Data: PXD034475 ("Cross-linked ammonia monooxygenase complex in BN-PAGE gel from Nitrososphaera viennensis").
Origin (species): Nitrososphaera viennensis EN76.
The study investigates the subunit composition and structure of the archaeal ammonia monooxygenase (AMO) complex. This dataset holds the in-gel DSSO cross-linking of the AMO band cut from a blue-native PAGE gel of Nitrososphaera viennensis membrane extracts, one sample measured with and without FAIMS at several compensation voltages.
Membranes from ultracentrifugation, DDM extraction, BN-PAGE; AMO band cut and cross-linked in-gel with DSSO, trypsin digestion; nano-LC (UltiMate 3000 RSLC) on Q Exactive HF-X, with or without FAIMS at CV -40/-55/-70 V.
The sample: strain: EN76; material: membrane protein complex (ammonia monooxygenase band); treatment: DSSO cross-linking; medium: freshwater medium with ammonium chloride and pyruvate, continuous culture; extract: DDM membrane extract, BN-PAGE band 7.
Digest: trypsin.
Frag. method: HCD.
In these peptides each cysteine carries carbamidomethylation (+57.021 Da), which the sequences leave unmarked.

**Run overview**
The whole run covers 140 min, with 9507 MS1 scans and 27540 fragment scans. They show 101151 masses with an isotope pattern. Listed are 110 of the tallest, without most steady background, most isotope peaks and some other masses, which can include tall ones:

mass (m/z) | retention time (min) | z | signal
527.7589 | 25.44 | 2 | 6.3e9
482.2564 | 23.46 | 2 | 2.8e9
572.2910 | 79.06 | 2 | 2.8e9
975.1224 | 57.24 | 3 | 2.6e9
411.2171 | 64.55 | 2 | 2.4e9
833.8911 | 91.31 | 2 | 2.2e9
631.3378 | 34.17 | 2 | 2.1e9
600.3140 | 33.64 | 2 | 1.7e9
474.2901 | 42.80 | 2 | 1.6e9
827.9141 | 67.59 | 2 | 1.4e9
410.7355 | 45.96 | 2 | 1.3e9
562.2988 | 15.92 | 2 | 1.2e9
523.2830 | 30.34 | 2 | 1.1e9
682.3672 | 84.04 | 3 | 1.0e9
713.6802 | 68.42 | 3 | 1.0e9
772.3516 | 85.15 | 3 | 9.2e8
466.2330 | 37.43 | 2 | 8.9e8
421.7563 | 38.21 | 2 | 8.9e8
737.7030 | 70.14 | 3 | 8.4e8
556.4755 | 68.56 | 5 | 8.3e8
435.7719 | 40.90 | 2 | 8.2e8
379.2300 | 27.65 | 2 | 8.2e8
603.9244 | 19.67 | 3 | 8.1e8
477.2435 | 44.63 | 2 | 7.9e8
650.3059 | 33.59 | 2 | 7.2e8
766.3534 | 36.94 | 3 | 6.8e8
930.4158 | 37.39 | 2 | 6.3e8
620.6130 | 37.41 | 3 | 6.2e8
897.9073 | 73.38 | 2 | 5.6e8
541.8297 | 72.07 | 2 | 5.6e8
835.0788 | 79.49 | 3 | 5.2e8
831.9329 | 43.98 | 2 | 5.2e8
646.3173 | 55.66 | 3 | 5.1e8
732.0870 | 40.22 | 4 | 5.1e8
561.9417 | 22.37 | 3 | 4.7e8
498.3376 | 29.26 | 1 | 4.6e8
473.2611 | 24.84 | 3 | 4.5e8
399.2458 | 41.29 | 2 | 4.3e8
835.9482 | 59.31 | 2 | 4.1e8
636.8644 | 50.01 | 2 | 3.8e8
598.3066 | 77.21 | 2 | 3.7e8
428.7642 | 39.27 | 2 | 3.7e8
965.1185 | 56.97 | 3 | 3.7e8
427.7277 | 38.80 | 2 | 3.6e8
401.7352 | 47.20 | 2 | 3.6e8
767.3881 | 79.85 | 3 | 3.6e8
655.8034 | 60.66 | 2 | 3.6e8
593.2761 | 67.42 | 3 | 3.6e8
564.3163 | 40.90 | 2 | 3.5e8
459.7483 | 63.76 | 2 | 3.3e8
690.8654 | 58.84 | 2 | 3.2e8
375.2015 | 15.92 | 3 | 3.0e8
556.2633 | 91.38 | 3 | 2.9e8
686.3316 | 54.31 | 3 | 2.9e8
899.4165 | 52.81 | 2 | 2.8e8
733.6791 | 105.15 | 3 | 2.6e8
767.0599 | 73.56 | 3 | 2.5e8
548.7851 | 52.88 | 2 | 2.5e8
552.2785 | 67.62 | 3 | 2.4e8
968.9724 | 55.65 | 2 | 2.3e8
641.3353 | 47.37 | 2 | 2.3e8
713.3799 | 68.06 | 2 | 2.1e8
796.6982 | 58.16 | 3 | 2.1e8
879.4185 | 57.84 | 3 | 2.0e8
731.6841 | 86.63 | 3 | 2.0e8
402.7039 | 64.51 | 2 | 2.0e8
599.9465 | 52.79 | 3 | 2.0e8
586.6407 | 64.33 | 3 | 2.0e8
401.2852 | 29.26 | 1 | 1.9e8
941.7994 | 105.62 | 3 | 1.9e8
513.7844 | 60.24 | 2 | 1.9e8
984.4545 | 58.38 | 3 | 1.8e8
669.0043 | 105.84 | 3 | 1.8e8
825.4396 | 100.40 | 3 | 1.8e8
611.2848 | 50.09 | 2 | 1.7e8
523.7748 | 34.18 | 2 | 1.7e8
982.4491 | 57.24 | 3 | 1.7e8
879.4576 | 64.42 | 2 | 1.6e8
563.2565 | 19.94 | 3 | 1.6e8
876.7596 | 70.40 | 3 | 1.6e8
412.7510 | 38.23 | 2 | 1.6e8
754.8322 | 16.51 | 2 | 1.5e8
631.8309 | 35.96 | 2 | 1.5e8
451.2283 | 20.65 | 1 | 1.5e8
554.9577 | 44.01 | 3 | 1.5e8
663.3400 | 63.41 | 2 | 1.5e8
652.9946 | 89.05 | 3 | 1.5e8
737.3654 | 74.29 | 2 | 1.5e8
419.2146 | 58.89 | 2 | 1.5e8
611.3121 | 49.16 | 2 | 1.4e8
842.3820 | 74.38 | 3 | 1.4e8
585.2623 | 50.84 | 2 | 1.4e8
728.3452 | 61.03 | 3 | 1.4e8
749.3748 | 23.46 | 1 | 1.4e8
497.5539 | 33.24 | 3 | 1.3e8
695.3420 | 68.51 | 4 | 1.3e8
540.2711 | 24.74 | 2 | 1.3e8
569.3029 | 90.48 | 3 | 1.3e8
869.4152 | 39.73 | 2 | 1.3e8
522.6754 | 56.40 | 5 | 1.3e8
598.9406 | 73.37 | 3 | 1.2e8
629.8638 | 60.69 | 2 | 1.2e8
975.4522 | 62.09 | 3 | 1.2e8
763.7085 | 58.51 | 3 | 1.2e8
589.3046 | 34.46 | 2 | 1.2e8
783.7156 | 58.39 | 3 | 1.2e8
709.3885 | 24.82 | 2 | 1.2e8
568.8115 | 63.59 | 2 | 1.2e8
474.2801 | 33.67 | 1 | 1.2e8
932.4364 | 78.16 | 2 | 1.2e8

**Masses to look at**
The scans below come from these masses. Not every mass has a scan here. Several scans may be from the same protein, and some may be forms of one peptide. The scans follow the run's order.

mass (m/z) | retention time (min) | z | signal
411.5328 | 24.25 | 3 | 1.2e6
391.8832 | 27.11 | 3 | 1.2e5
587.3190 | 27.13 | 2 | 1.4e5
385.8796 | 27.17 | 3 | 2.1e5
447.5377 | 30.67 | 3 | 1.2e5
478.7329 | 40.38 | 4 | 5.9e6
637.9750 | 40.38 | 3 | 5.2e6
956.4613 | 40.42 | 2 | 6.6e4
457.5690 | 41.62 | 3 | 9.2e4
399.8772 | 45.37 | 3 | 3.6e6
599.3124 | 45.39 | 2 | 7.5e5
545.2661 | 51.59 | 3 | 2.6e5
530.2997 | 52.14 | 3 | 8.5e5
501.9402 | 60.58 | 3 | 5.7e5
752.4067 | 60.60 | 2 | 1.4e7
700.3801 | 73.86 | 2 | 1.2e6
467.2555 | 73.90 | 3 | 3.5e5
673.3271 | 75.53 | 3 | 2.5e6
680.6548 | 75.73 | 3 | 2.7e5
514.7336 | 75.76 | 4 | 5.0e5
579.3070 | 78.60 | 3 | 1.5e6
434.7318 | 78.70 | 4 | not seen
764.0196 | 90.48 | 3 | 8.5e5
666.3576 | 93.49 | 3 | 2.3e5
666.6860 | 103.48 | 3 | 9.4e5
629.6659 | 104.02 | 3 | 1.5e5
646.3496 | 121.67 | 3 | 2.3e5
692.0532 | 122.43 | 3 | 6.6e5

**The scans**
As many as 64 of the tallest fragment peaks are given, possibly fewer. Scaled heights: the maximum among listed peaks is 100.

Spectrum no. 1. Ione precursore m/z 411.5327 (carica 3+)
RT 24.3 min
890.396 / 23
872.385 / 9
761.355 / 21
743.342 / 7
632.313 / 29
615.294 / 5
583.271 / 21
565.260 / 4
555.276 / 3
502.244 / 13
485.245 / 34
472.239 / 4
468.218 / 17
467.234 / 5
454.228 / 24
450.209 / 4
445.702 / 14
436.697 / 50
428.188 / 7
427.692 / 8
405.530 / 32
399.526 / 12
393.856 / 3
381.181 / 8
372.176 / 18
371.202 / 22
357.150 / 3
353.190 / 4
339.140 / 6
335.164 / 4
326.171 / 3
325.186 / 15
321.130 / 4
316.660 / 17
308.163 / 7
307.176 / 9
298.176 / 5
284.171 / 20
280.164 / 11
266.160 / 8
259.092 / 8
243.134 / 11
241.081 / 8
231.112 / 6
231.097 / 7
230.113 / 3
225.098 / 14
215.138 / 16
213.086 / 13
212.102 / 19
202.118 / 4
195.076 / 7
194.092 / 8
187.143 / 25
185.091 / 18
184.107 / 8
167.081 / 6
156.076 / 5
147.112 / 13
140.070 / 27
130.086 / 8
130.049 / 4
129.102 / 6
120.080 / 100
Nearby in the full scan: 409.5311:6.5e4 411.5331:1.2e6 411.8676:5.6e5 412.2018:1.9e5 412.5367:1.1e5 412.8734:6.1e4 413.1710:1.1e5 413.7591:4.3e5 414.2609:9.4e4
Ranked matches:
#1 QTIEEFNSHK: 0.99
From: Putative anaerobic ribonucleoside-triphosphate reductase (NVIE_020280, A0A060HM85)
Matched peaks:
120.08	imm F
129.10	y1-18
130.09	y1-17
147.11	y1
187.14	int. TI-28
202.12	a2
212.10	b2-18
213.09	b2-17
215.14	int. TI
225.10	int. SH
230.11	b2
231.10	int. EE-28
241.08	int. EE-18
243.13	int. IE
259.09	int. EE
266.16	y2-18
284.17	y2
316.66	y5^2
321.13	int. NSH-18
325.19	b3-18
326.17	b3-17
335.16	y8^3
339.14	int. NSH
353.19	y3-18
371.20	y3
372.18	y6-18^2
381.18	y6^2
405.53	prec-18^3
436.70	y7-18^2
445.70	y7^2
454.23	b4-18
467.23	y4-18
468.22	y4-17
472.24	b4
485.25	y4
502.24	y8^2
583.27	b5-18
632.31	y5
743.34	y6-18
761.36	y6
872.39	y7-18
890.40	y7

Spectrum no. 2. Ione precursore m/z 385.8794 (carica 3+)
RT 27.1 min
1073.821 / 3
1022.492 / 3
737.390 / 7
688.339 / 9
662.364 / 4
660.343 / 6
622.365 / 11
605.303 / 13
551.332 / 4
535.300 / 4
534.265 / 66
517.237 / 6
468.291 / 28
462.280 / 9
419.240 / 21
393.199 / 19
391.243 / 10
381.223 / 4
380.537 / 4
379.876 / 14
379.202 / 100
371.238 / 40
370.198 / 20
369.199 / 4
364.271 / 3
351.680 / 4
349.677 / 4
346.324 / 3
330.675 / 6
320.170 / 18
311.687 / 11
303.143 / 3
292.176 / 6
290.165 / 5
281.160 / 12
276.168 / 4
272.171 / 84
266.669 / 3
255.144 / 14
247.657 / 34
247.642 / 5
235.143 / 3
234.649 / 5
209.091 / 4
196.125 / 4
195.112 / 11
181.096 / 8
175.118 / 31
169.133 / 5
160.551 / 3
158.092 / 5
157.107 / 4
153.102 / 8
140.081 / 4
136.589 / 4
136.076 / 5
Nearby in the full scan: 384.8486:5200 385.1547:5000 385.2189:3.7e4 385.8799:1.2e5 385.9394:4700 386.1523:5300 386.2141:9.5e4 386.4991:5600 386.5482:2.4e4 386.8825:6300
Ranked matches:
#1 RYVDAT[Dehydrated]PVPR: 0.90
From: Putative anaerobic ribonucleoside-triphosphate reductase (NVIE_020280, A0A060HM85)
Matched peaks:
136.08	imm Y
136.59	y2^2
153.10	int. T[Dehydrated]P-28
157.11	y1-18
158.09	y1-17
175.12	y1
181.10	int. T[Dehydrated]P
234.65	y4^2
255.14	y2-17
272.17	y2
276.17	y5^2
292.18	a2
303.14	b2-17
311.69	y6^2
320.17	b2
369.20	y7^2
371.24	y3
379.88	prec-18^3
391.24	a3
393.20	b7^2
419.24	b3
468.29	y4
517.24	b4-17
534.27	b4
551.33	y5
605.30	b5
622.37	y6
660.34	a6
688.34	b6
737.39	y7

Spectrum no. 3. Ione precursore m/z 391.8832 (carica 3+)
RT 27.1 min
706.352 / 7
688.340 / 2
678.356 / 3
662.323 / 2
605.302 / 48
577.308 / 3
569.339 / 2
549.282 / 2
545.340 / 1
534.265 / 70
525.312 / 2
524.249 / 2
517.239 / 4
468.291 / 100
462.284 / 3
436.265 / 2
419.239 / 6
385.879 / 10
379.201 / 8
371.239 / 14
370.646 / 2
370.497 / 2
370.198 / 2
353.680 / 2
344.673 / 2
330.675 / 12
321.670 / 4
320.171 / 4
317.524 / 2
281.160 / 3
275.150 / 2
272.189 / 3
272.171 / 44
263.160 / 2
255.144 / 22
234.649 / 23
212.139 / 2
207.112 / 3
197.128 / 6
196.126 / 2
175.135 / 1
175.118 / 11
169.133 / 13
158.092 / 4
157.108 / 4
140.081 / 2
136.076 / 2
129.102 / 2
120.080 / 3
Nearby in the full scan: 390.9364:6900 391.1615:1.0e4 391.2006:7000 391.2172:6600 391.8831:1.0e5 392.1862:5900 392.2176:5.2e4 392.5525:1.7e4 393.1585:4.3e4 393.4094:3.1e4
Compared with scan 2, this peptide measures about 18.01 Da heavier. The peaks in common include scan 2's b3, b4, b5, y1, y2, y3, y4 and y4^2. Shifted by that mass: scan 2's b6 to 706.35, y5 to 569.34.
Ranked matches:
#1 RYVDATPVPR: 0.99
From: Putative anaerobic ribonucleoside-triphosphate reductase (NVIE_020280, A0A060HM85)
Matched peaks:
136.08	imm Y
157.11	y1-18
158.09	y1-17
169.13	int. PV-28
175.12	y1
197.13	int. PV
234.65	y4^2
255.14	y2-17
272.17	y2
320.17	b2
344.67	b6-18^2
353.68	b6^2
371.24	y3
385.88	prec-18^3
419.24	b3
468.29	y4
517.24	b4-17
534.27	b4
569.34	y5
577.31	a5
605.30	b5
678.36	a6
688.34	b6-18
706.35	b6

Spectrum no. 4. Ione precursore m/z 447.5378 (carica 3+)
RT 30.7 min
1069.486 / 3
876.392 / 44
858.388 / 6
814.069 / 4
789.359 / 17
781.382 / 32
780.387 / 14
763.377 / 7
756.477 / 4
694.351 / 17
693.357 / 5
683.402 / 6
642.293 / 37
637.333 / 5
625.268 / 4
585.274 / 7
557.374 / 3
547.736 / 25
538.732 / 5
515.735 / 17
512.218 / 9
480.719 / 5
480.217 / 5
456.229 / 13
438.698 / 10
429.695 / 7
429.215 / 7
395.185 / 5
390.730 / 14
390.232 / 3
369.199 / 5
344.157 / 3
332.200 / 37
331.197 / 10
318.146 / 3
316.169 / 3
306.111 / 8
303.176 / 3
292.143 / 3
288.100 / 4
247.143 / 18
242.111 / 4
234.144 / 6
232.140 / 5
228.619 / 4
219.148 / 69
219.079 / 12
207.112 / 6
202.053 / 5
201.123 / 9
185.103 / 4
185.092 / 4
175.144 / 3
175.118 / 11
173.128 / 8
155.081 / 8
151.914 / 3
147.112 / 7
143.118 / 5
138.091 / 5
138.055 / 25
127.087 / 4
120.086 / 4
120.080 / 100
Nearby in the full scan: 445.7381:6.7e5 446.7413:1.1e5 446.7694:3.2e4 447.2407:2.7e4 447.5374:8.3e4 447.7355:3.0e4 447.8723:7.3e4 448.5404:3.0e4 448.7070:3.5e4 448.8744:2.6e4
Ranked matches:
#1 FVAM[Oxidation]SFGESHGR: 0.99
From: Chorismate synthase (aroC, A0A060HMH8)
Matched peaks:
120.08	imm F
175.12	y1
185.10	y3^2
219.08	int. AM[Oxidation]
219.15	a2
228.62	y4^2
232.14	y2
247.14	b2
288.10	int. AM[Oxidation]S-18
306.11	int. AM[Oxidation]S
318.15	int. VAM[Oxidation]
369.20	y3
395.19	y7^2
429.70	y8-18^2
438.70	y8^2
456.23	y4
480.22	y9-64^2
480.72	y9-64^2 iso1
512.22	y9^2
515.74	y10-64^2
538.73	y10-18^2
547.74	y10^2
585.27	y5
625.27	y6-17
642.29	y6
789.36	y7
858.39	y8-18
876.39	y8

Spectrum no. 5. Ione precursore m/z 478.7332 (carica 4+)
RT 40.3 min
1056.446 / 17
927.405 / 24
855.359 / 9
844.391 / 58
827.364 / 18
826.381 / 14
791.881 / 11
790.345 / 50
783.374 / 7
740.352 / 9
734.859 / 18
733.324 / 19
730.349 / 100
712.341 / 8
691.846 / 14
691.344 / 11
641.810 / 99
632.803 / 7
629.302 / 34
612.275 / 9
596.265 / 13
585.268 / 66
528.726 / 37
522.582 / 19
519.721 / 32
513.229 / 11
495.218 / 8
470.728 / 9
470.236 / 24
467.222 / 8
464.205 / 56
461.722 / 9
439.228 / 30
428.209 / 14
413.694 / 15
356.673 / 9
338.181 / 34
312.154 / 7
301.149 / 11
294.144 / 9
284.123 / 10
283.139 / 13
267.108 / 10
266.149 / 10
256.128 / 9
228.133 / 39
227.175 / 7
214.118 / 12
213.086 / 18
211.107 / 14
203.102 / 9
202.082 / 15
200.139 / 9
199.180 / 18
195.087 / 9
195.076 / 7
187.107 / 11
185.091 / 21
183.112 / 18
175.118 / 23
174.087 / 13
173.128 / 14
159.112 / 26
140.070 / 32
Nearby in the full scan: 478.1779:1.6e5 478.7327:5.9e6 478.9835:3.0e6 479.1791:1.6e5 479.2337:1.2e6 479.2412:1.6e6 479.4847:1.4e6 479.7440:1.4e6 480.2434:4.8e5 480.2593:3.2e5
Ranked matches:
#1 ETVNSVLIEHGHEEYR: 0.99
From: Putative anaerobic ribonucleoside-triphosphate reductase (NVIE_020280, A0A060HM85)
Matched peaks:
159.11	int. SV-28
174.09	int. NS-28
175.12	y1
187.11	int. SV
195.09	int. HG
199.18	int. LI-28
202.08	int. NS
203.10	a2
213.09	b2-18
214.12	int. VN
227.18	int. LI
267.11	int. EH
283.14	int. VNS-18
301.15	int. VNS
312.15	b3-18
338.18	y2
428.21	y10^3
464.21	y7^2
467.22	y3
513.23	b5-18
519.72	y8-18^2
528.73	y8^2
585.27	y9^2
596.27	y4
632.80	y10-18^2
641.81	y10^2
691.34	y11^2
691.85	y11^2 iso1
733.32	y5
734.86	y12^2
783.37	y13-17^2
790.35	y6
791.88	y13^2
927.41	y7
1056.45	y8

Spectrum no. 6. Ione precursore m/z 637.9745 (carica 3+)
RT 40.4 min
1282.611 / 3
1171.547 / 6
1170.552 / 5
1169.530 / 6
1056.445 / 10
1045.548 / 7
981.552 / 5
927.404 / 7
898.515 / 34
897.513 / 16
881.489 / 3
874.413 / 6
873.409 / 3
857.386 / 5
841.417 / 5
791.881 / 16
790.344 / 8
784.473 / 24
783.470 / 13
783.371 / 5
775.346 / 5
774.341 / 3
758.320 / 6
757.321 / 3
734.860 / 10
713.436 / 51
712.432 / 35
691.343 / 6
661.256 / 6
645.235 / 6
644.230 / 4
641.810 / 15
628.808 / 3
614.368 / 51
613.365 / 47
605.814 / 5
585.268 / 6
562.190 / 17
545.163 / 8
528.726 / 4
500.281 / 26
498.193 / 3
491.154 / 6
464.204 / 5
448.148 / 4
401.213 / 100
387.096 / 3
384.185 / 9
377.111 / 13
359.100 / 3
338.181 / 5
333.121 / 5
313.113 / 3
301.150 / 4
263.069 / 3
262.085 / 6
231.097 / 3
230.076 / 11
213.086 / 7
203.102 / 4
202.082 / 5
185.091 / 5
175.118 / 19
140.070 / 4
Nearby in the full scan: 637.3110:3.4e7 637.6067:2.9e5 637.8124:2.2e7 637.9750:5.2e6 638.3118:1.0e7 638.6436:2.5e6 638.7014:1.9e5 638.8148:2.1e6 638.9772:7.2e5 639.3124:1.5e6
The same neutral mass as scan 5, at another charge and at about the same time. Shared peaks include that scan's y7^2, y8, y8^2, y9^2, y10^2, y11^2, y12^2 and y13^2.
Ranked matches:
#1 ETVNSVLIEHGHEEYR: 0.99
From: Putative anaerobic ribonucleoside-triphosphate reductase (NVIE_020280, A0A060HM85)
Matched peaks:
175.12	y1
203.10	a2
213.09	b2-18
231.10	b2
338.18	y2
464.20	y7^2
528.73	y8^2
585.27	y9^2
641.81	y10^2
691.34	y11^2
734.86	y12^2
783.37	y13-17^2
790.34	y6
791.88	y13^2
841.42	y14^2
927.40	y7
1056.45	y8
1169.53	y9
1282.61	y10

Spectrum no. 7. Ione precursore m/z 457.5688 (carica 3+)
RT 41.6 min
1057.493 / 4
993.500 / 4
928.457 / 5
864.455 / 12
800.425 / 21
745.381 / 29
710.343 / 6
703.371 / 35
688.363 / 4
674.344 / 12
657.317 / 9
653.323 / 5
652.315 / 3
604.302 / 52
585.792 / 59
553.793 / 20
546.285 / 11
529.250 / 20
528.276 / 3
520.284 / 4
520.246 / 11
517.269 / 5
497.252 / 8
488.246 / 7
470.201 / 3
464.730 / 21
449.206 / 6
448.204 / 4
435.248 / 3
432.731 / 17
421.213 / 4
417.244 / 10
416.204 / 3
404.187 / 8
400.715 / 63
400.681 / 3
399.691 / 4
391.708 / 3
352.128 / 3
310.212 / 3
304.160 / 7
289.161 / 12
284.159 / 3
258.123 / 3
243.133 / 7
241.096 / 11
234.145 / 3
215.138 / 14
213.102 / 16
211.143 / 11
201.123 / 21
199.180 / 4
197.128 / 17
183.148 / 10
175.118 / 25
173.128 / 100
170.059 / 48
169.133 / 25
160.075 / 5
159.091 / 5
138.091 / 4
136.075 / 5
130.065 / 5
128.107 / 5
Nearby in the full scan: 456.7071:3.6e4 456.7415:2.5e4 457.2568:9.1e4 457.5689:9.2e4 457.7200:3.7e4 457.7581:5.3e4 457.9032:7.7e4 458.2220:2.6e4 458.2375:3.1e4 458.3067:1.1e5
Ranked matches: unassigned

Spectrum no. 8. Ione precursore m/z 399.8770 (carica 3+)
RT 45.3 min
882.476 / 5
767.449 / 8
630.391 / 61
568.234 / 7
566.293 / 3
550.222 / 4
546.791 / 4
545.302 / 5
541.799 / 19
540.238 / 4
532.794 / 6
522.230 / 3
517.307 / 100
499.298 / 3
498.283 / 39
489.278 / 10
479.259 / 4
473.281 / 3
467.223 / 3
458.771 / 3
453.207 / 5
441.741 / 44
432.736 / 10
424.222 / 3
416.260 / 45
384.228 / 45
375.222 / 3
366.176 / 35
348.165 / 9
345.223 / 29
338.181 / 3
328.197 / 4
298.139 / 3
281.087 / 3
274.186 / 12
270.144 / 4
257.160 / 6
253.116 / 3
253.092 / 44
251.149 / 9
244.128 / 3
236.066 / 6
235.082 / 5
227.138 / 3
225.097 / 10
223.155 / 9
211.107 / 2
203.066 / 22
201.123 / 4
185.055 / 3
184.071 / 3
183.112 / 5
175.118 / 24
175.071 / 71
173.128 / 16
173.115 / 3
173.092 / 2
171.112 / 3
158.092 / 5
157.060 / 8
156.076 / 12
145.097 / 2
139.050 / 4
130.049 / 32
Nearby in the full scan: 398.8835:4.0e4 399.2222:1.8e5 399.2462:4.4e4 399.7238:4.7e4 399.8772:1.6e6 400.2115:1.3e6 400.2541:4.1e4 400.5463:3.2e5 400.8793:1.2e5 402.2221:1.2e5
Ranked matches:
#1 DSLDHITAAVR: 0.99
From: Putative anaerobic ribonucleoside-triphosphate reductase (NVIE_020280, A0A060HM85)
Matched peaks:
145.10	int. TA-28
158.09	y1-17
171.11	int. AV
173.09	int. TA
173.12	y3^2
173.13	int. SL-28
175.07	a2
175.12	y1
183.11	int. SL-18
185.06	b2-18
201.12	int. SL
203.07	b2
223.16	int. HI-28
225.10	int. DH-28
244.13	int. TAA
251.15	int. HI
253.09	int. DH
257.16	y2-17
274.19	y2
298.14	b3-18
328.20	y3-17
345.22	y3
366.18	int. LDH
375.22	y7-18^2
384.23	y7^2
416.26	y4
432.74	y8-18^2
441.74	y8^2
453.21	int. SLDH
467.22	int. DHIT
479.26	int. LDHI
489.28	y9-18^2
498.28	y9^2
499.30	y5-18
517.31	y5
532.79	y10-18^2
540.24	a5
541.80	y10^2
550.22	b5-18
568.23	b5
630.39	y6
767.45	y7
882.48	y8

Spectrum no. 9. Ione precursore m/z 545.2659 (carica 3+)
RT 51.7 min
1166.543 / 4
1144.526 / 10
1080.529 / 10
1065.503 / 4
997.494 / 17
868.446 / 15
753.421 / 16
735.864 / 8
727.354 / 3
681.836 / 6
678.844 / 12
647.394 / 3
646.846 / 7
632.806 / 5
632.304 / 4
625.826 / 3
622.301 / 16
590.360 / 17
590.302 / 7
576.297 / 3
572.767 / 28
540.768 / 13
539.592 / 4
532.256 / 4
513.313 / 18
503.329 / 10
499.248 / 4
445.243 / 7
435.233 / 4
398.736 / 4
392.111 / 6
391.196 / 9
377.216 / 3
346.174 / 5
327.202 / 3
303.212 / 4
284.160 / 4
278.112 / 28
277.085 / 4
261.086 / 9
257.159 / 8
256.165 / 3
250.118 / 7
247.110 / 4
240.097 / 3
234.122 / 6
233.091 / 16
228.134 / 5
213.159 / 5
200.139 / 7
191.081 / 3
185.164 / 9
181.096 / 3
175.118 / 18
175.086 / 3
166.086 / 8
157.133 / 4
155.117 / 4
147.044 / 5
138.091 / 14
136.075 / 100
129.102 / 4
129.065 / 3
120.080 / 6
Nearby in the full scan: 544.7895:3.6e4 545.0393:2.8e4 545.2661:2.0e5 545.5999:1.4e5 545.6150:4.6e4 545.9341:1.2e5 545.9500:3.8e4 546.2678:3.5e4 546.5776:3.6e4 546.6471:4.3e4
Ranked matches:
#1 YNLVM[Oxidation]EDYSSLKR: 0.99
From: Uncharacterized protein (NVIE_012550, A0A060HIZ1)
Matched peaks:
136.08	imm Y
175.12	y1
185.16	int. LV-28
200.14	y3-17^2
213.16	int. LV
228.13	int. NL
247.11	int. VM[Oxidation]
250.12	a2
261.09	b2-17
277.09	int. M[Oxidation]E
278.11	b2
303.21	y2
327.20	int. NLV
377.22	y6^2
391.20	b3
392.11	int. M[Oxidation]ED
499.25	y8^2
503.33	y4
539.59	prec-17^3
540.77	y9-64^2
572.77	y9^2
590.30	y10-64^2
590.36	y5
622.30	y10^2
646.85	y11-64^2
678.84	y11^2
727.35	y12-17^2
735.86	y12^2
753.42	y6
868.45	y7
997.49	y8
1080.53	y9-64
1144.53	y9

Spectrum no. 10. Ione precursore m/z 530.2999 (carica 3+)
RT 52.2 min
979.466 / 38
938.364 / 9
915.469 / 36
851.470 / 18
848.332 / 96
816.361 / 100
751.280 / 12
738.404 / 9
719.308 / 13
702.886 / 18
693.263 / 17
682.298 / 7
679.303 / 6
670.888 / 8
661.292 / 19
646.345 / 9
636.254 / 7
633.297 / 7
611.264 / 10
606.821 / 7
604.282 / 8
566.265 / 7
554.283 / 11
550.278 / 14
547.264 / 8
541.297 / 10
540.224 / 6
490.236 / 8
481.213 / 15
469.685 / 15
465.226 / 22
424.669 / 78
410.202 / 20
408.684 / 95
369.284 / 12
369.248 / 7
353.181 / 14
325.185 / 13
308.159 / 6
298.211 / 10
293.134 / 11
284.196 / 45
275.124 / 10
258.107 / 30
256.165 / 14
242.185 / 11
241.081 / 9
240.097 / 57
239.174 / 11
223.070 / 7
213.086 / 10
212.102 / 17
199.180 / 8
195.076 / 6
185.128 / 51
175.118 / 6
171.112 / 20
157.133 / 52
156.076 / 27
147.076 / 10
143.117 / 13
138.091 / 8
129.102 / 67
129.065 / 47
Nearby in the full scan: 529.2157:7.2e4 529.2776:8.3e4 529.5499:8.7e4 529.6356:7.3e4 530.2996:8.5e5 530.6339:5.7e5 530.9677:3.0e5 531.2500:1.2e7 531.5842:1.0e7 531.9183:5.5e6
Ranked matches:
#1 LALAIKPSLAAM[Oxidation]AM[Oxidation]R: 0.99
From: Putative anaerobic ribonucleoside-triphosphate reductase (NVIE_020280, A0A060HM85)
Matched peaks:
157.13	a2
175.12	y1
185.13	b2
298.21	b3
369.25	b4
490.24	y9^2
540.22	y4
547.26	y5-64
554.28	y10^2
611.26	y5
646.35	y12^2
670.89	y13-64^2
682.30	y6
702.89	y13^2
738.40	y14^2
915.47	y9-64
979.47	y9

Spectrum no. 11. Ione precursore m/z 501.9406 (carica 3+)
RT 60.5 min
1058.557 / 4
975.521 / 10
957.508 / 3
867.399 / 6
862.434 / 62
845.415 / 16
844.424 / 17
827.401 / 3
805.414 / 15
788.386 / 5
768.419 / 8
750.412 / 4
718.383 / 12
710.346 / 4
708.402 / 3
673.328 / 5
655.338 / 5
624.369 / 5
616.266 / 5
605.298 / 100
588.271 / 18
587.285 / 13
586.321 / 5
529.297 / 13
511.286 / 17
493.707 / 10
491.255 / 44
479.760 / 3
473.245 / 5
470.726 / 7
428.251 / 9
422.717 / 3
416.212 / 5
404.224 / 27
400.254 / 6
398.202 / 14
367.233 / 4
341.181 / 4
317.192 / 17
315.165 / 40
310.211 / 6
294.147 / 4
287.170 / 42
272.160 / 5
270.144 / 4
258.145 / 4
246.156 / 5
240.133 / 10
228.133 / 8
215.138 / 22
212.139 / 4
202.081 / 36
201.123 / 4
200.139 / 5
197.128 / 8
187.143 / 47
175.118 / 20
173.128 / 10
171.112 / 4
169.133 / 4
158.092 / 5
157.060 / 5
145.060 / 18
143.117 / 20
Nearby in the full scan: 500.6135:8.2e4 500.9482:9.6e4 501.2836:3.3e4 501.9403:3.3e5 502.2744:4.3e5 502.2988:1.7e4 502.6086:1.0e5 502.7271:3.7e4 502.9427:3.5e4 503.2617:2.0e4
Ranked matches:
#1 SGGIITIGSINSSAAR: 0.99
From: Putative anaerobic ribonucleoside-triphosphate reductase (NVIE_020280, A0A060HM85)
Matched peaks:
143.12	int. GI-28
145.06	b2
158.09	y1-17
171.11	int. GI
173.13	int. SI-28
175.12	y1
187.14	int. IT-28
197.13	int. IT-18
200.14	int. IN-28
201.12	int. SI
202.08	b3
215.14	int. IT
228.13	int. IN
240.13	int. IGS-18
246.16	y2
258.15	int. IGS
272.16	int. TIG
287.17	a4
294.15	y6-18^2
315.17	b4
317.19	y3
400.25	a5
404.22	y4
422.72	y9-18^2
428.25	b5
473.25	y5-18
491.26	y5
511.29	b6-18
529.30	b6
586.32	y12-18^2
587.29	y6-18
588.27	y6-17
605.30	y6
624.37	b7-18
718.38	y7
768.42	b9-18
788.39	y8-17
805.41	y8
844.42	y9-18
845.42	y9-17
862.43	y9
957.51	y10-18
975.52	y10
1058.56	y11-18

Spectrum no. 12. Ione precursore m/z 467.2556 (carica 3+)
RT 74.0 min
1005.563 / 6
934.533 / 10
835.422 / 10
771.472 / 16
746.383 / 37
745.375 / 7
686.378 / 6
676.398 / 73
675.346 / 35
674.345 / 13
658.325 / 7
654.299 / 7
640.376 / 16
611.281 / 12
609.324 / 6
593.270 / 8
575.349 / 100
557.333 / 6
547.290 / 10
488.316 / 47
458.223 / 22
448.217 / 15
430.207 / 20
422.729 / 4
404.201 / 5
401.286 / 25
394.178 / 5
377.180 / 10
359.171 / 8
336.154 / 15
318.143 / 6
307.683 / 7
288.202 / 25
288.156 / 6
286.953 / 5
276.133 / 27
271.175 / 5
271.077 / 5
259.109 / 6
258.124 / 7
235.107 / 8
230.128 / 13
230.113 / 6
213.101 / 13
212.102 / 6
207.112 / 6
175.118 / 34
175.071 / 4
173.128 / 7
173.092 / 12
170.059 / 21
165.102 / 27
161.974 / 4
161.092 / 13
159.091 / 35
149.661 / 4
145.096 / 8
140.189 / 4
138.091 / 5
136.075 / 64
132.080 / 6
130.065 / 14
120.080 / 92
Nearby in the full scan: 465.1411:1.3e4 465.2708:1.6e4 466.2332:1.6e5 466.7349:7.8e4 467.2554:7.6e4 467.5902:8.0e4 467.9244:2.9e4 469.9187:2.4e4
Ranked matches:
#1 FQTAYLTSSLIR: 0.99
From: Putative anaerobic ribonucleoside-triphosphate reductase (NVIE_020280, A0A060HM85)
Matched peaks:
120.08	imm F
136.08	imm Y
145.10	int. TA-28
173.09	int. TA
175.07	int. SS
175.12	y1
207.11	int. AY-28
212.10	int. QT-18
230.11	int. QT
235.11	int. AY
258.12	b2-18
259.11	b2-17
271.18	y2-17
276.13	b2
288.16	int. SSL
288.20	y2
318.14	int. TAY-18
336.15	int. TAY
359.17	b3-18
377.18	b3
401.29	y3
430.21	b4-18
448.22	b4
488.32	y4
557.33	y5-18
575.35	y5
593.27	b5-18
611.28	b5
676.40	y6
771.47	y7-18
934.53	y8-18
1005.56	y9-18

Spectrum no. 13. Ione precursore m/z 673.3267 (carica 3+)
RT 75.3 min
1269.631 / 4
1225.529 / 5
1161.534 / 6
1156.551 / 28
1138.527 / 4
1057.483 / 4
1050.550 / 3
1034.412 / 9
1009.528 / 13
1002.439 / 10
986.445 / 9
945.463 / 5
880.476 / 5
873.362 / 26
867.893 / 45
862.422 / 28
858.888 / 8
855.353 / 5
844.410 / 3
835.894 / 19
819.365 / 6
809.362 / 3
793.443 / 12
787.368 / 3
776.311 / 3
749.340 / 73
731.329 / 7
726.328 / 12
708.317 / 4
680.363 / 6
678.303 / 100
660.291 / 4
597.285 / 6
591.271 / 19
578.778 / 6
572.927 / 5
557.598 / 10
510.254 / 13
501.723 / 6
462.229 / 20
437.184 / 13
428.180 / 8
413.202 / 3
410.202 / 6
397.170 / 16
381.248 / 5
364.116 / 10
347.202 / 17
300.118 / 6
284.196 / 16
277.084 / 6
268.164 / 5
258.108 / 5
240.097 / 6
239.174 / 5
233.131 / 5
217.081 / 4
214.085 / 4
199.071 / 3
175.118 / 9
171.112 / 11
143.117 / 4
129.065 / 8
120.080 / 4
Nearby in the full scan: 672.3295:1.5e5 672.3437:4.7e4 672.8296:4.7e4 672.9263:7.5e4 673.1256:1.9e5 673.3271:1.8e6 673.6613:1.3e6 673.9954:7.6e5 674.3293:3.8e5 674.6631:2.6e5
Ranked matches:
#1 LGLPPSDISEM[Oxidation]LASEDATR: 0.99
From: Putative anaerobic ribonucleoside-triphosphate reductase (NVIE_020280, A0A060HM85)
Matched peaks:
143.12	a2
171.11	b2
175.12	y1
199.07	int. SE-18
217.08	int. SE
268.16	int. GLP
277.08	int. EM[Oxidation]
284.20	b3
300.12	int. PSD
347.20	y3
364.12	int. SEM[Oxidation]
381.25	b4
397.17	int. PPSD
413.20	int. PSDI
462.23	y4
510.25	int. PPSDI
591.27	y5
597.29	int. PPSDIS
660.29	y6-18
678.30	y6
680.36	b7
731.33	y7-18
749.34	y7
787.37	y15-64^2
793.44	b8
819.37	y15^2
835.89	y16-64^2
844.41	y8-18
858.89	y16-18^2
862.42	y8
867.89	y16^2
880.48	b9
945.46	y9-64
1156.55	b11
1161.53	y11-64
1225.53	y11
1269.63	b12

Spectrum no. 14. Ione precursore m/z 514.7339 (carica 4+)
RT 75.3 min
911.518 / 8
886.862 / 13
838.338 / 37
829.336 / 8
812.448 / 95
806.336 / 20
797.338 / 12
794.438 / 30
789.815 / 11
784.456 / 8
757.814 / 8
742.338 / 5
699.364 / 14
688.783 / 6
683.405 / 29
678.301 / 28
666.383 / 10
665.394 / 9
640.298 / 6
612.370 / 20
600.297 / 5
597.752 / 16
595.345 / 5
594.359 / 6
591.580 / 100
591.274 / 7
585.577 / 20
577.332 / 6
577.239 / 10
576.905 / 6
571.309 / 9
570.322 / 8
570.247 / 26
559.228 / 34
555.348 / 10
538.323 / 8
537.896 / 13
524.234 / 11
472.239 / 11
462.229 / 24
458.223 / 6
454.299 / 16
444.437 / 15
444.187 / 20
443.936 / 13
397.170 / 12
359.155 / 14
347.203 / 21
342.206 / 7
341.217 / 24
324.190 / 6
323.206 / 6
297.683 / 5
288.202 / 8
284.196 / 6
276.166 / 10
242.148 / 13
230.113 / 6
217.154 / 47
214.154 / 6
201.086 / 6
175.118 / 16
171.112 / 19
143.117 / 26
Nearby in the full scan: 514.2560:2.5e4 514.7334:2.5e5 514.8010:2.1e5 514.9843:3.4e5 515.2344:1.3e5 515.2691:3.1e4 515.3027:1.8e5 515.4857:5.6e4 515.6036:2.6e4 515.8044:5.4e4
Relative to scan 13, this peptide measures about 37.95 Da heavier. Recurring here: that scan's b2, b3, y1, y3, y4, y5 and y6. Shifted by that mass, divided by the ion's charge: that scan's y15^2 to 838.34, y16^2 to 886.86.
Ranked matches:
#1 LGLPPSDISEM[Oxidation]LASEDATR + a calcium ion in place of two protons (+37.947 Da) (site open): 0.90
From: Putative anaerobic ribonucleoside-triphosphate reductase (NVIE_020280, A0A060HM85)
Matched peaks:
143.12	a2
171.11	b2
175.12	y1
276.17	y2
284.20	b3
347.20	y3
397.17	int. PPSD
443.94	y16^4
444.19	y16^4 iso1
444.44	y16^4 iso2
462.23	y4
591.27	y5
678.30	y6
688.78	y12^2
757.81	y14-64^2
789.82	y14^2
806.34	y15-64^2
829.34	y15-18^2
838.34	y15^2
886.86	y16^2

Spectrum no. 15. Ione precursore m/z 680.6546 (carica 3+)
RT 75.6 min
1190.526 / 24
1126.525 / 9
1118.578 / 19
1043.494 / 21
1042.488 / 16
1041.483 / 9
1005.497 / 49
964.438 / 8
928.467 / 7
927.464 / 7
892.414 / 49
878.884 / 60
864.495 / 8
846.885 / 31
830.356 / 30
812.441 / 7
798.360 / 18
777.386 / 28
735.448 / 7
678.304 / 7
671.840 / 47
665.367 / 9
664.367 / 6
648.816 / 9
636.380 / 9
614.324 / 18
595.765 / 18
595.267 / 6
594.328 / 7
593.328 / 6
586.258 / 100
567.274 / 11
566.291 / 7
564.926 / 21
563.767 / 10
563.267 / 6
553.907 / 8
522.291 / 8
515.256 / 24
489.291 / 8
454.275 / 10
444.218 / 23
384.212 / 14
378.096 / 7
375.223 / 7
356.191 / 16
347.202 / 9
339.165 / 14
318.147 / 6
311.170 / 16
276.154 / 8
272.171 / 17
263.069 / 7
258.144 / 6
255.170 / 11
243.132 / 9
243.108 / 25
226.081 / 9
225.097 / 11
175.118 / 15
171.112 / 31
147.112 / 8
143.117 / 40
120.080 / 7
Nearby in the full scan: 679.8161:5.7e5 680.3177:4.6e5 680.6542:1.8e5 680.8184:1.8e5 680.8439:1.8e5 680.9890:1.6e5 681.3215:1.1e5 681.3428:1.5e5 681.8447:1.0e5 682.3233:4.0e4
Ranked matches:
#1 LGLPPSDISEM[Oxidation]LASEDATR with a sodium ion in place of a proton (+21.982 Da); the site is not settled: 0.40
From: Putative anaerobic ribonucleoside-triphosphate reductase (NVIE_020280, A0A060HM85), if the peptide is right
Matched peaks:
143.12	a2
171.11	b2
175.12	y1
347.20	y3
444.22	y4-18
586.26	y16^3
678.30	y6
798.36	y15-64^2
830.36	y15^2
846.89	y16-64^2
878.88	y16^2

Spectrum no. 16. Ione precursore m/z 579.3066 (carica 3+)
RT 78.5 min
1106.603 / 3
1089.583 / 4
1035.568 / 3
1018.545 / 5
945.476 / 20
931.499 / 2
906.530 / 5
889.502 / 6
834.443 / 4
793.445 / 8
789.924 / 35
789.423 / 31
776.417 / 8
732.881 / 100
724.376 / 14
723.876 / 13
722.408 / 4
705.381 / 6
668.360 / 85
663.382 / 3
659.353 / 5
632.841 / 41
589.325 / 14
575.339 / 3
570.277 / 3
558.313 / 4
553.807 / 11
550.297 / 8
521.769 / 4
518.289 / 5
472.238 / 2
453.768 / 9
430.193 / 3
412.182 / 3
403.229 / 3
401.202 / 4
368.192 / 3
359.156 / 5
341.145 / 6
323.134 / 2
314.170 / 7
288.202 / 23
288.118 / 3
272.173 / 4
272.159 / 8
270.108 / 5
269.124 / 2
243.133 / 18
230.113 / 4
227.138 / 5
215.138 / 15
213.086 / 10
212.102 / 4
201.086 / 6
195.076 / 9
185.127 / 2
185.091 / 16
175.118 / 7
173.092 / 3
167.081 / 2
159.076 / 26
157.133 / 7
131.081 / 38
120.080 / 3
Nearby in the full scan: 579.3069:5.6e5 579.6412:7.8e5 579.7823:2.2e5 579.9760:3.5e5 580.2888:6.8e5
Ranked matches:
#1 SAIEASAAELAFFRPR: 0.99
From: Putative anaerobic ribonucleoside-triphosphate reductase (NVIE_020280, A0A060HM85)
Matched peaks:
120.08	imm F
131.08	a2
157.13	int. AI-28
159.08	b2
173.09	int. EA-28
175.12	y1
185.13	int. AI
201.09	int. EA
212.10	int. ASA-18
215.14	int. IE-28
230.11	int. ASA
243.13	int. IE
270.11	int. EAS-18
272.16	b3
272.17	y2
288.12	int. EAS
314.17	int. AIE
359.16	int. EASA
401.20	b4
453.77	y7^2
472.24	b5
518.29	y8^2
550.30	y15^3
553.81	y9^2
558.31	y4-17
575.34	y4
589.33	y10^2
632.84	y11^2
659.35	y12-18^2
668.36	y12^2
705.38	y5-17
722.41	y5
723.88	b14-18^2
724.38	b14-18^2 iso1
732.88	b14^2
776.42	y6-17
789.42	y14^2
789.92	y14^2 iso1
793.45	y6
889.50	y7-17
906.53	y7
1018.55	y8-17
1035.57	y8
1089.58	y9-17
1106.60	y9

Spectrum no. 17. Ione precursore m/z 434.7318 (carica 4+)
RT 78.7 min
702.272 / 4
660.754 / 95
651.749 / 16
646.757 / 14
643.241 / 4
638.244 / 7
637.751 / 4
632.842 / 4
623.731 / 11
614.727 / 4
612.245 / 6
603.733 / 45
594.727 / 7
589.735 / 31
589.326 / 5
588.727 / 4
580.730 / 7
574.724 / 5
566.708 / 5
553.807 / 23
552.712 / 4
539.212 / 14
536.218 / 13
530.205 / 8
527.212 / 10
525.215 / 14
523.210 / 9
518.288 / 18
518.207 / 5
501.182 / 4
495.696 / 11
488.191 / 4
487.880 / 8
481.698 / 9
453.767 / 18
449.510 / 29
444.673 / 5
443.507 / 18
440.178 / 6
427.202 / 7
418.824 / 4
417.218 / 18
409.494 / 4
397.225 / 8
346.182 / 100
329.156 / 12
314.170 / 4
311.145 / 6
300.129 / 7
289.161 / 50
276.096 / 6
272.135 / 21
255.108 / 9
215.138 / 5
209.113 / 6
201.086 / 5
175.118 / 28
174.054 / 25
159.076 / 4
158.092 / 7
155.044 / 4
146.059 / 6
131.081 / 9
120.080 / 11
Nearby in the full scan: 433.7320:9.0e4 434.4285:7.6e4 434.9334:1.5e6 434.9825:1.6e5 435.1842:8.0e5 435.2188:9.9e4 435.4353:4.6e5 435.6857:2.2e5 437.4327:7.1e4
The same neutral mass as scan 16, at another charge and at about the same time. Shared peaks include that scan's b2, y1, y7^2, y8^2, y9^2, y10^2 and y11^2.
Ranked matches:
#1 SAIEASAAELAFFRPR: 0.99
From: Putative anaerobic ribonucleoside-triphosphate reductase (NVIE_020280, A0A060HM85)
Matched peaks:
120.08	imm F
131.08	a2
158.09	y1-17
159.08	b2
175.12	y1
397.23	y6^2
453.77	y7^2
518.29	y8^2
553.81	y9^2
589.33	y10^2
632.84	y11^2

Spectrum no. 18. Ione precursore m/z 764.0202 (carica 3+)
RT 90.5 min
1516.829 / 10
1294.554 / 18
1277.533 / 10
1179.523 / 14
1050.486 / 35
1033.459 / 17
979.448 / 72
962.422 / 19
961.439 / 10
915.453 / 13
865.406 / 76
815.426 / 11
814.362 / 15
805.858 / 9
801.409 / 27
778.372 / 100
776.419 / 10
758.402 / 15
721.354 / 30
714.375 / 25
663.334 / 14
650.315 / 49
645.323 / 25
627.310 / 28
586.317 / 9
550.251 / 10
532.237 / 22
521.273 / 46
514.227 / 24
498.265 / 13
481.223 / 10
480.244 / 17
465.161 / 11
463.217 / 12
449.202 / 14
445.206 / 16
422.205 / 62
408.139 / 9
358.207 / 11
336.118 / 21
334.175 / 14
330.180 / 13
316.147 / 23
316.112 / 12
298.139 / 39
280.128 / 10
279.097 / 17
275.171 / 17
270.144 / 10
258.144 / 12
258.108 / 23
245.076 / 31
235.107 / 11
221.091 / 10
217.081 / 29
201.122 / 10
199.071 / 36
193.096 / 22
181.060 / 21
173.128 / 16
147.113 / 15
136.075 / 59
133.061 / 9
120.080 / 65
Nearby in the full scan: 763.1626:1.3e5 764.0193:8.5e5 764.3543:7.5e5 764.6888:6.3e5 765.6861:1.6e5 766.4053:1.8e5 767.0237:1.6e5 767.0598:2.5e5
Ranked matches:
#1 ESVFSILGYDEANSGAEVM[Oxidation]QK: 0.99
From: Putative anaerobic ribonucleoside-triphosphate reductase (NVIE_020280, A0A060HM85)
Matched peaks:
120.08	imm F
136.08	imm Y
147.11	y1
173.13	int. SI-28
193.10	int. GY-28
199.07	b2-18
201.12	int. SI
217.08	b2
221.09	int. GY
235.11	int. FS
245.08	int. DE
258.11	int. GAE
258.14	y2-17
275.17	y2
279.10	int. YD
298.14	b3-18
316.11	int. DEA
316.15	b3
334.18	int. SVF
336.12	int. GYD
358.21	y3-64
408.14	int. YDE
422.21	y3
445.21	b4-18
449.20	int. LGYD
463.22	b4
465.16	int. GYDE
481.22	y9-18^2
521.27	y4
532.24	b5-18
550.25	b5
586.32	y5-64
645.32	b6-18
650.32	y5
663.33	b6
714.38	y7-64
721.35	y6
758.40	b7-18
776.42	b7
778.37	y7
801.41	y8-64
805.86	y15-17^2
814.36	y15^2
815.43	b8-18
865.41	y8
915.45	y9-64
961.44	y9-18
962.42	y9-17
979.45	y9
1033.46	y10-17
1050.49	y10
1179.52	y11
1277.53	y12-17
1294.55	y12

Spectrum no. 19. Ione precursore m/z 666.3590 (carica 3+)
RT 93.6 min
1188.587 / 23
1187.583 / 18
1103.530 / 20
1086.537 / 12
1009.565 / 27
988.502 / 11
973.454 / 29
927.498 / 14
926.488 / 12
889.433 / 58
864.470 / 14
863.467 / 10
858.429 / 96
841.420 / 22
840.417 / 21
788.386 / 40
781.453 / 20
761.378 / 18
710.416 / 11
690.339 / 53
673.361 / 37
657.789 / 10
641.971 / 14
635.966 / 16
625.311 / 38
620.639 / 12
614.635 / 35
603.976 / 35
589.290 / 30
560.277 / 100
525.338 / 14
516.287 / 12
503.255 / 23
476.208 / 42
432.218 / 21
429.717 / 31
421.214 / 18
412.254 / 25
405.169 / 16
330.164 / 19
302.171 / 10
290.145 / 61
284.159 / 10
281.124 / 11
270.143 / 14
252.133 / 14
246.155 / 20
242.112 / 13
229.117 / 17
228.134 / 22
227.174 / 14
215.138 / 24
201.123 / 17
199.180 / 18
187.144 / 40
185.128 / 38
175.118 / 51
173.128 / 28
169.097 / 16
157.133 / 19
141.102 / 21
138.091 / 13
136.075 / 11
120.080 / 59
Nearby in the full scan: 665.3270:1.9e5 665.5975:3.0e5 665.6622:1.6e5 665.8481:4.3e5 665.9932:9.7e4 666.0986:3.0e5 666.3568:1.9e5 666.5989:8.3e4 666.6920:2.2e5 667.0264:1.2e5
Ranked matches:
#1 ILNGGLAAALDVTDLGAGEAR: 0.99
From: Putative anaerobic ribonucleoside-triphosphate reductase (NVIE_020280, A0A060HM85)
Matched peaks:
175.12	y1
199.18	a2
227.17	b2
228.13	int. GGL
246.16	y2
252.13	y5^2
330.16	int. TDL
432.22	y4
503.26	y5
560.28	y6
673.36	y7
710.42	b8
781.45	b9
788.39	y8
889.43	y9
988.50	y10
1009.57	b11
1103.53	y11
Likely interfering peptide: IAINLGSSSTVGATSITLDPATIADDR, charge 4, m/z 665.60; its peaks: b2 185.13, y2 290.15, y3 405.17, b4 412.25, y4 476.21, b5 525.34, y5 589.29, y6 690.34, y7 761.38, y8 858.43, y9 973.45, y10 1086.54, y11 1187.58

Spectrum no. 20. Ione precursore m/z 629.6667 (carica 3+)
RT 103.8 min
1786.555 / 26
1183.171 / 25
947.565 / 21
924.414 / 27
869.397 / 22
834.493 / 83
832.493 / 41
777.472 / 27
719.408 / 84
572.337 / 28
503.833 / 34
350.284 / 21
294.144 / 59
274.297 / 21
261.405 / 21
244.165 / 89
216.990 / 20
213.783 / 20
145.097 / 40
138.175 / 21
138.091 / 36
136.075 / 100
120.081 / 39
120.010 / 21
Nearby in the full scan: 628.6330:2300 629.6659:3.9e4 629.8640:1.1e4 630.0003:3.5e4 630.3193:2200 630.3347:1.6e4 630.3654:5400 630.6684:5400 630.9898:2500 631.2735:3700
Ranked matches:
#1 TAGSVFSEYLIFNTLPK: 0.90
From: Putative anaerobic ribonucleoside-triphosphate reductase (NVIE_020280, A0A060HM85)
Matched peaks:
120.08	imm F
136.08	imm Y
145.10	a2
244.17	y2
572.34	y5
719.41	y6
832.49	y7
924.41	b9-18

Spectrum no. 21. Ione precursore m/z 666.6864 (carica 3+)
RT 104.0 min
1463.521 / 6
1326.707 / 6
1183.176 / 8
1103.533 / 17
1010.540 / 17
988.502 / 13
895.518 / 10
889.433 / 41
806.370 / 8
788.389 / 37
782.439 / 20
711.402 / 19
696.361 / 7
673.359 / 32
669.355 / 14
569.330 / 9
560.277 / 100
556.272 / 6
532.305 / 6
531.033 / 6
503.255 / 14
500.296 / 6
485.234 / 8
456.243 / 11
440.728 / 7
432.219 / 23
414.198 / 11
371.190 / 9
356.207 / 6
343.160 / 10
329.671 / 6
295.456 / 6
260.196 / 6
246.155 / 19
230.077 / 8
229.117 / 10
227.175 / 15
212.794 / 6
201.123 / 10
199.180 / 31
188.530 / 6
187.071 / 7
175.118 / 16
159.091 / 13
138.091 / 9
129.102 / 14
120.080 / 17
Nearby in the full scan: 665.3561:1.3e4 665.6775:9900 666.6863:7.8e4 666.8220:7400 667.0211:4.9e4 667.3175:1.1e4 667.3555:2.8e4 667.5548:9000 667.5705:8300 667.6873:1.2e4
Against scan 19, the neutral mass is about 0.98 Da heavier. The peaks in common include that scan's y4, y5, y6, y7, y8, y9, y10 and y11. Moved by the same mass: scan 19's b8 to 711.40, b9 to 782.44, b11 to 1010.54.
Ranked matches:
#1 ILN[Deamidated]GGLAAALDVTDLGAGEAR: 0.95
From: Putative anaerobic ribonucleoside-triphosphate reductase (NVIE_020280, A0A060HM85)
Matched peaks:
175.12	y1
187.07	int. GE
199.18	a2
201.12	int. VT
227.18	b2
229.12	int. LN[Deamidated]
230.08	int. N[Deamidated]GG
246.16	y2
343.16	int. LN[Deamidated]GG
371.19	int. AALD
432.22	y4
456.24	b5
503.26	y5
560.28	y6
569.33	b6
673.36	y7
711.40	b8
782.44	b9
788.39	y8
889.43	y9
895.52	b10
988.50	y10
1010.54	b11
1103.53	y11

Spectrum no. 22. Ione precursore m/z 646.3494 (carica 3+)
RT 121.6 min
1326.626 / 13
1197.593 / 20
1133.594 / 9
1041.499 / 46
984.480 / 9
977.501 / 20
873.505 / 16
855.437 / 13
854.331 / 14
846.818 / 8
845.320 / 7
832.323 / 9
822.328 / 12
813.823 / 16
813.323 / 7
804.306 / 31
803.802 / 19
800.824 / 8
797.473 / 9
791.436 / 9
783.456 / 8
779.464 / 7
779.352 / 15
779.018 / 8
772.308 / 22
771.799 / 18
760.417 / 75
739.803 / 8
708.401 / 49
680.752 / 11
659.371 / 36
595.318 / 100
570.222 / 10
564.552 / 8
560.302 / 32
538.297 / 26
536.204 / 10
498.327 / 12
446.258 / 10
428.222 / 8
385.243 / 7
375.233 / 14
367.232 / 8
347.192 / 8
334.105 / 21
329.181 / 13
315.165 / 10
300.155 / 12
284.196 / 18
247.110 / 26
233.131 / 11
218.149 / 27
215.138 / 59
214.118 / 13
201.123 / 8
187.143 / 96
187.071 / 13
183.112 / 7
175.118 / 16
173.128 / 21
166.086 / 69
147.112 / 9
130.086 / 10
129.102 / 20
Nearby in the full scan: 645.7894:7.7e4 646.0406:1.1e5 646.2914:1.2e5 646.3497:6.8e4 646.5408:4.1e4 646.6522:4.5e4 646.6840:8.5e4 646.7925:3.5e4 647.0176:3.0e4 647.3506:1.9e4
Ranked matches:
#1 TLLGLIEGVGEM[Oxidation]LGYTVR: 0.99
From: Major facilitator superfamily MFS-1 (NVIE_000150, A0A060HLY4)
Matched peaks:
175.12	y1
187.14	a2
214.12	int. GVG
215.14	b2
284.20	int. LLG
300.16	int. IEG
334.11	int. GEM[Oxidation]
367.23	b4-18
375.23	y3
385.24	b4
428.22	y7^2
498.33	b5
538.30	y4
595.32	y5
708.40	y6
779.46	b8-18
791.44	y7-64
797.47	b8
855.44	y7
977.50	y9-64
984.48	y8
1041.50	y9
1133.59	y11-64
1197.59	y11
1326.63	y12

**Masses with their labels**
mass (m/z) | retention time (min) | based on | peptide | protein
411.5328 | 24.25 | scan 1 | QTIEEFNSHK | Putative anaerobic ribonucleoside-triphosphate reductase (A0A060HM85)
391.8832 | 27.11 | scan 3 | RYVDATPVPR | Putative anaerobic ribonucleoside-triphosphate reductase (A0A060HM85)
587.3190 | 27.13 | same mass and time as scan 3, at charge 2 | RYVDATPVPR | Putative anaerobic ribonucleoside-triphosphate reductase (A0A060HM85)
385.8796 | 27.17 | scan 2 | RYVDAT[Dehydrated]PVPR | Putative anaerobic ribonucleoside-triphosphate reductase (A0A060HM85)
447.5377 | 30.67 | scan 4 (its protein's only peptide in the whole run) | FVAM[Oxidation]SFGESHGR | aroC (rests on one peptide)
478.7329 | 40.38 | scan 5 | ETVNSVLIEHGHEEYR | Putative anaerobic ribonucleoside-triphosphate reductase (A0A060HM85)
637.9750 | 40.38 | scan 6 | ETVNSVLIEHGHEEYR | Putative anaerobic ribonucleoside-triphosphate reductase (A0A060HM85)
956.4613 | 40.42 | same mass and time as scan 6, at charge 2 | ETVNSVLIEHGHEEYR | Putative anaerobic ribonucleoside-triphosphate reductase (A0A060HM85)
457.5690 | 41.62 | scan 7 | unlabelled | -
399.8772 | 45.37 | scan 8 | DSLDHITAAVR | Putative anaerobic ribonucleoside-triphosphate reductase (A0A060HM85)
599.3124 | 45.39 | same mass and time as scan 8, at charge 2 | DSLDHITAAVR | Putative anaerobic ribonucleoside-triphosphate reductase (A0A060HM85)
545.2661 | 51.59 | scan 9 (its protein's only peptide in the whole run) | YNLVM[Oxidation]EDYSSLKR | Uncharacterized protein (A0A060HIZ1) (rests on one peptide)
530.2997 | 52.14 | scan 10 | LALAIKPSLAAM[Oxidation]AM[Oxidation]R | Putative anaerobic ribonucleoside-triphosphate reductase (A0A060HM85)
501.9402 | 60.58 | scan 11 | SGGIITIGSINSSAAR | Putative anaerobic ribonucleoside-triphosphate reductase (A0A060HM85)
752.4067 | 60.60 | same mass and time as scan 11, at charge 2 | SGGIITIGSINSSAAR | Putative anaerobic ribonucleoside-triphosphate reductase (A0A060HM85)
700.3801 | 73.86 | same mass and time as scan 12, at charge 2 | FQTAYLTSSLIR | Putative anaerobic ribonucleoside-triphosphate reductase (A0A060HM85)
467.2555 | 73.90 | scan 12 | FQTAYLTSSLIR | Putative anaerobic ribonucleoside-triphosphate reductase (A0A060HM85)
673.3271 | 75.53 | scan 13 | LGLPPSDISEM[Oxidation]LASEDATR | Putative anaerobic ribonucleoside-triphosphate reductase (A0A060HM85)
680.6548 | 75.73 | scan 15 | LGLPPSDISEM[Oxidation]LASEDATR with a sodium ion in place of a proton (+21.982 Da); the site is not settled (only a guess) | Putative anaerobic ribonucleoside-triphosphate reductase (A0A060HM85), if the peptide is right
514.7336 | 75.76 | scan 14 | LGLPPSDISEM[Oxidation]LASEDATR with a calcium ion in place of two protons (+37.947 Da); the site is not settled | Putative anaerobic ribonucleoside-triphosphate reductase (A0A060HM85)
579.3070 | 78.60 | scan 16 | SAIEASAAELAFFRPR | Putative anaerobic ribonucleoside-triphosphate reductase (A0A060HM85)
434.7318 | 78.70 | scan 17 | SAIEASAAELAFFRPR | Putative anaerobic ribonucleoside-triphosphate reductase (A0A060HM85)
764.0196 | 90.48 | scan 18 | ESVFSILGYDEANSGAEVM[Oxidation]QK | Putative anaerobic ribonucleoside-triphosphate reductase (A0A060HM85)
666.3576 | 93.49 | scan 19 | ILNGGLAAALDVTDLGAGEAR | Putative anaerobic ribonucleoside-triphosphate reductase (A0A060HM85)
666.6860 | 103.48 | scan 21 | ILN[Deamidated]GGLAAALDVTDLGAGEAR | Putative anaerobic ribonucleoside-triphosphate reductase (A0A060HM85)
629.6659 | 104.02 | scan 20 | TAGSVFSEYLIFNTLPK | Putative anaerobic ribonucleoside-triphosphate reductase (A0A060HM85)
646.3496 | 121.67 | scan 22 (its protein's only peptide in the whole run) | TLLGLIEGVGEM[Oxidation]LGYTVR | Major facilitator superfamily MFS-1 (A0A060HLY4) (rests on one peptide)
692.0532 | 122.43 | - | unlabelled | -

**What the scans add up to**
- Scans 1, 2, 3, 5, 6, 8, 10, 11, 12, 13, 14, 16, 17, 18, 19, 20 and 21: 12 peptides of Putative anaerobic ribonucleoside-triphosphate reductase (NVIE_020280, A0A060HM85). These scans cover residues 130-139, 169-196, 202-220, 230-246, 390-399, 413-439, 486-500, 539-559 and 641-677 of its 711 residues. Scan 15 may belong here too.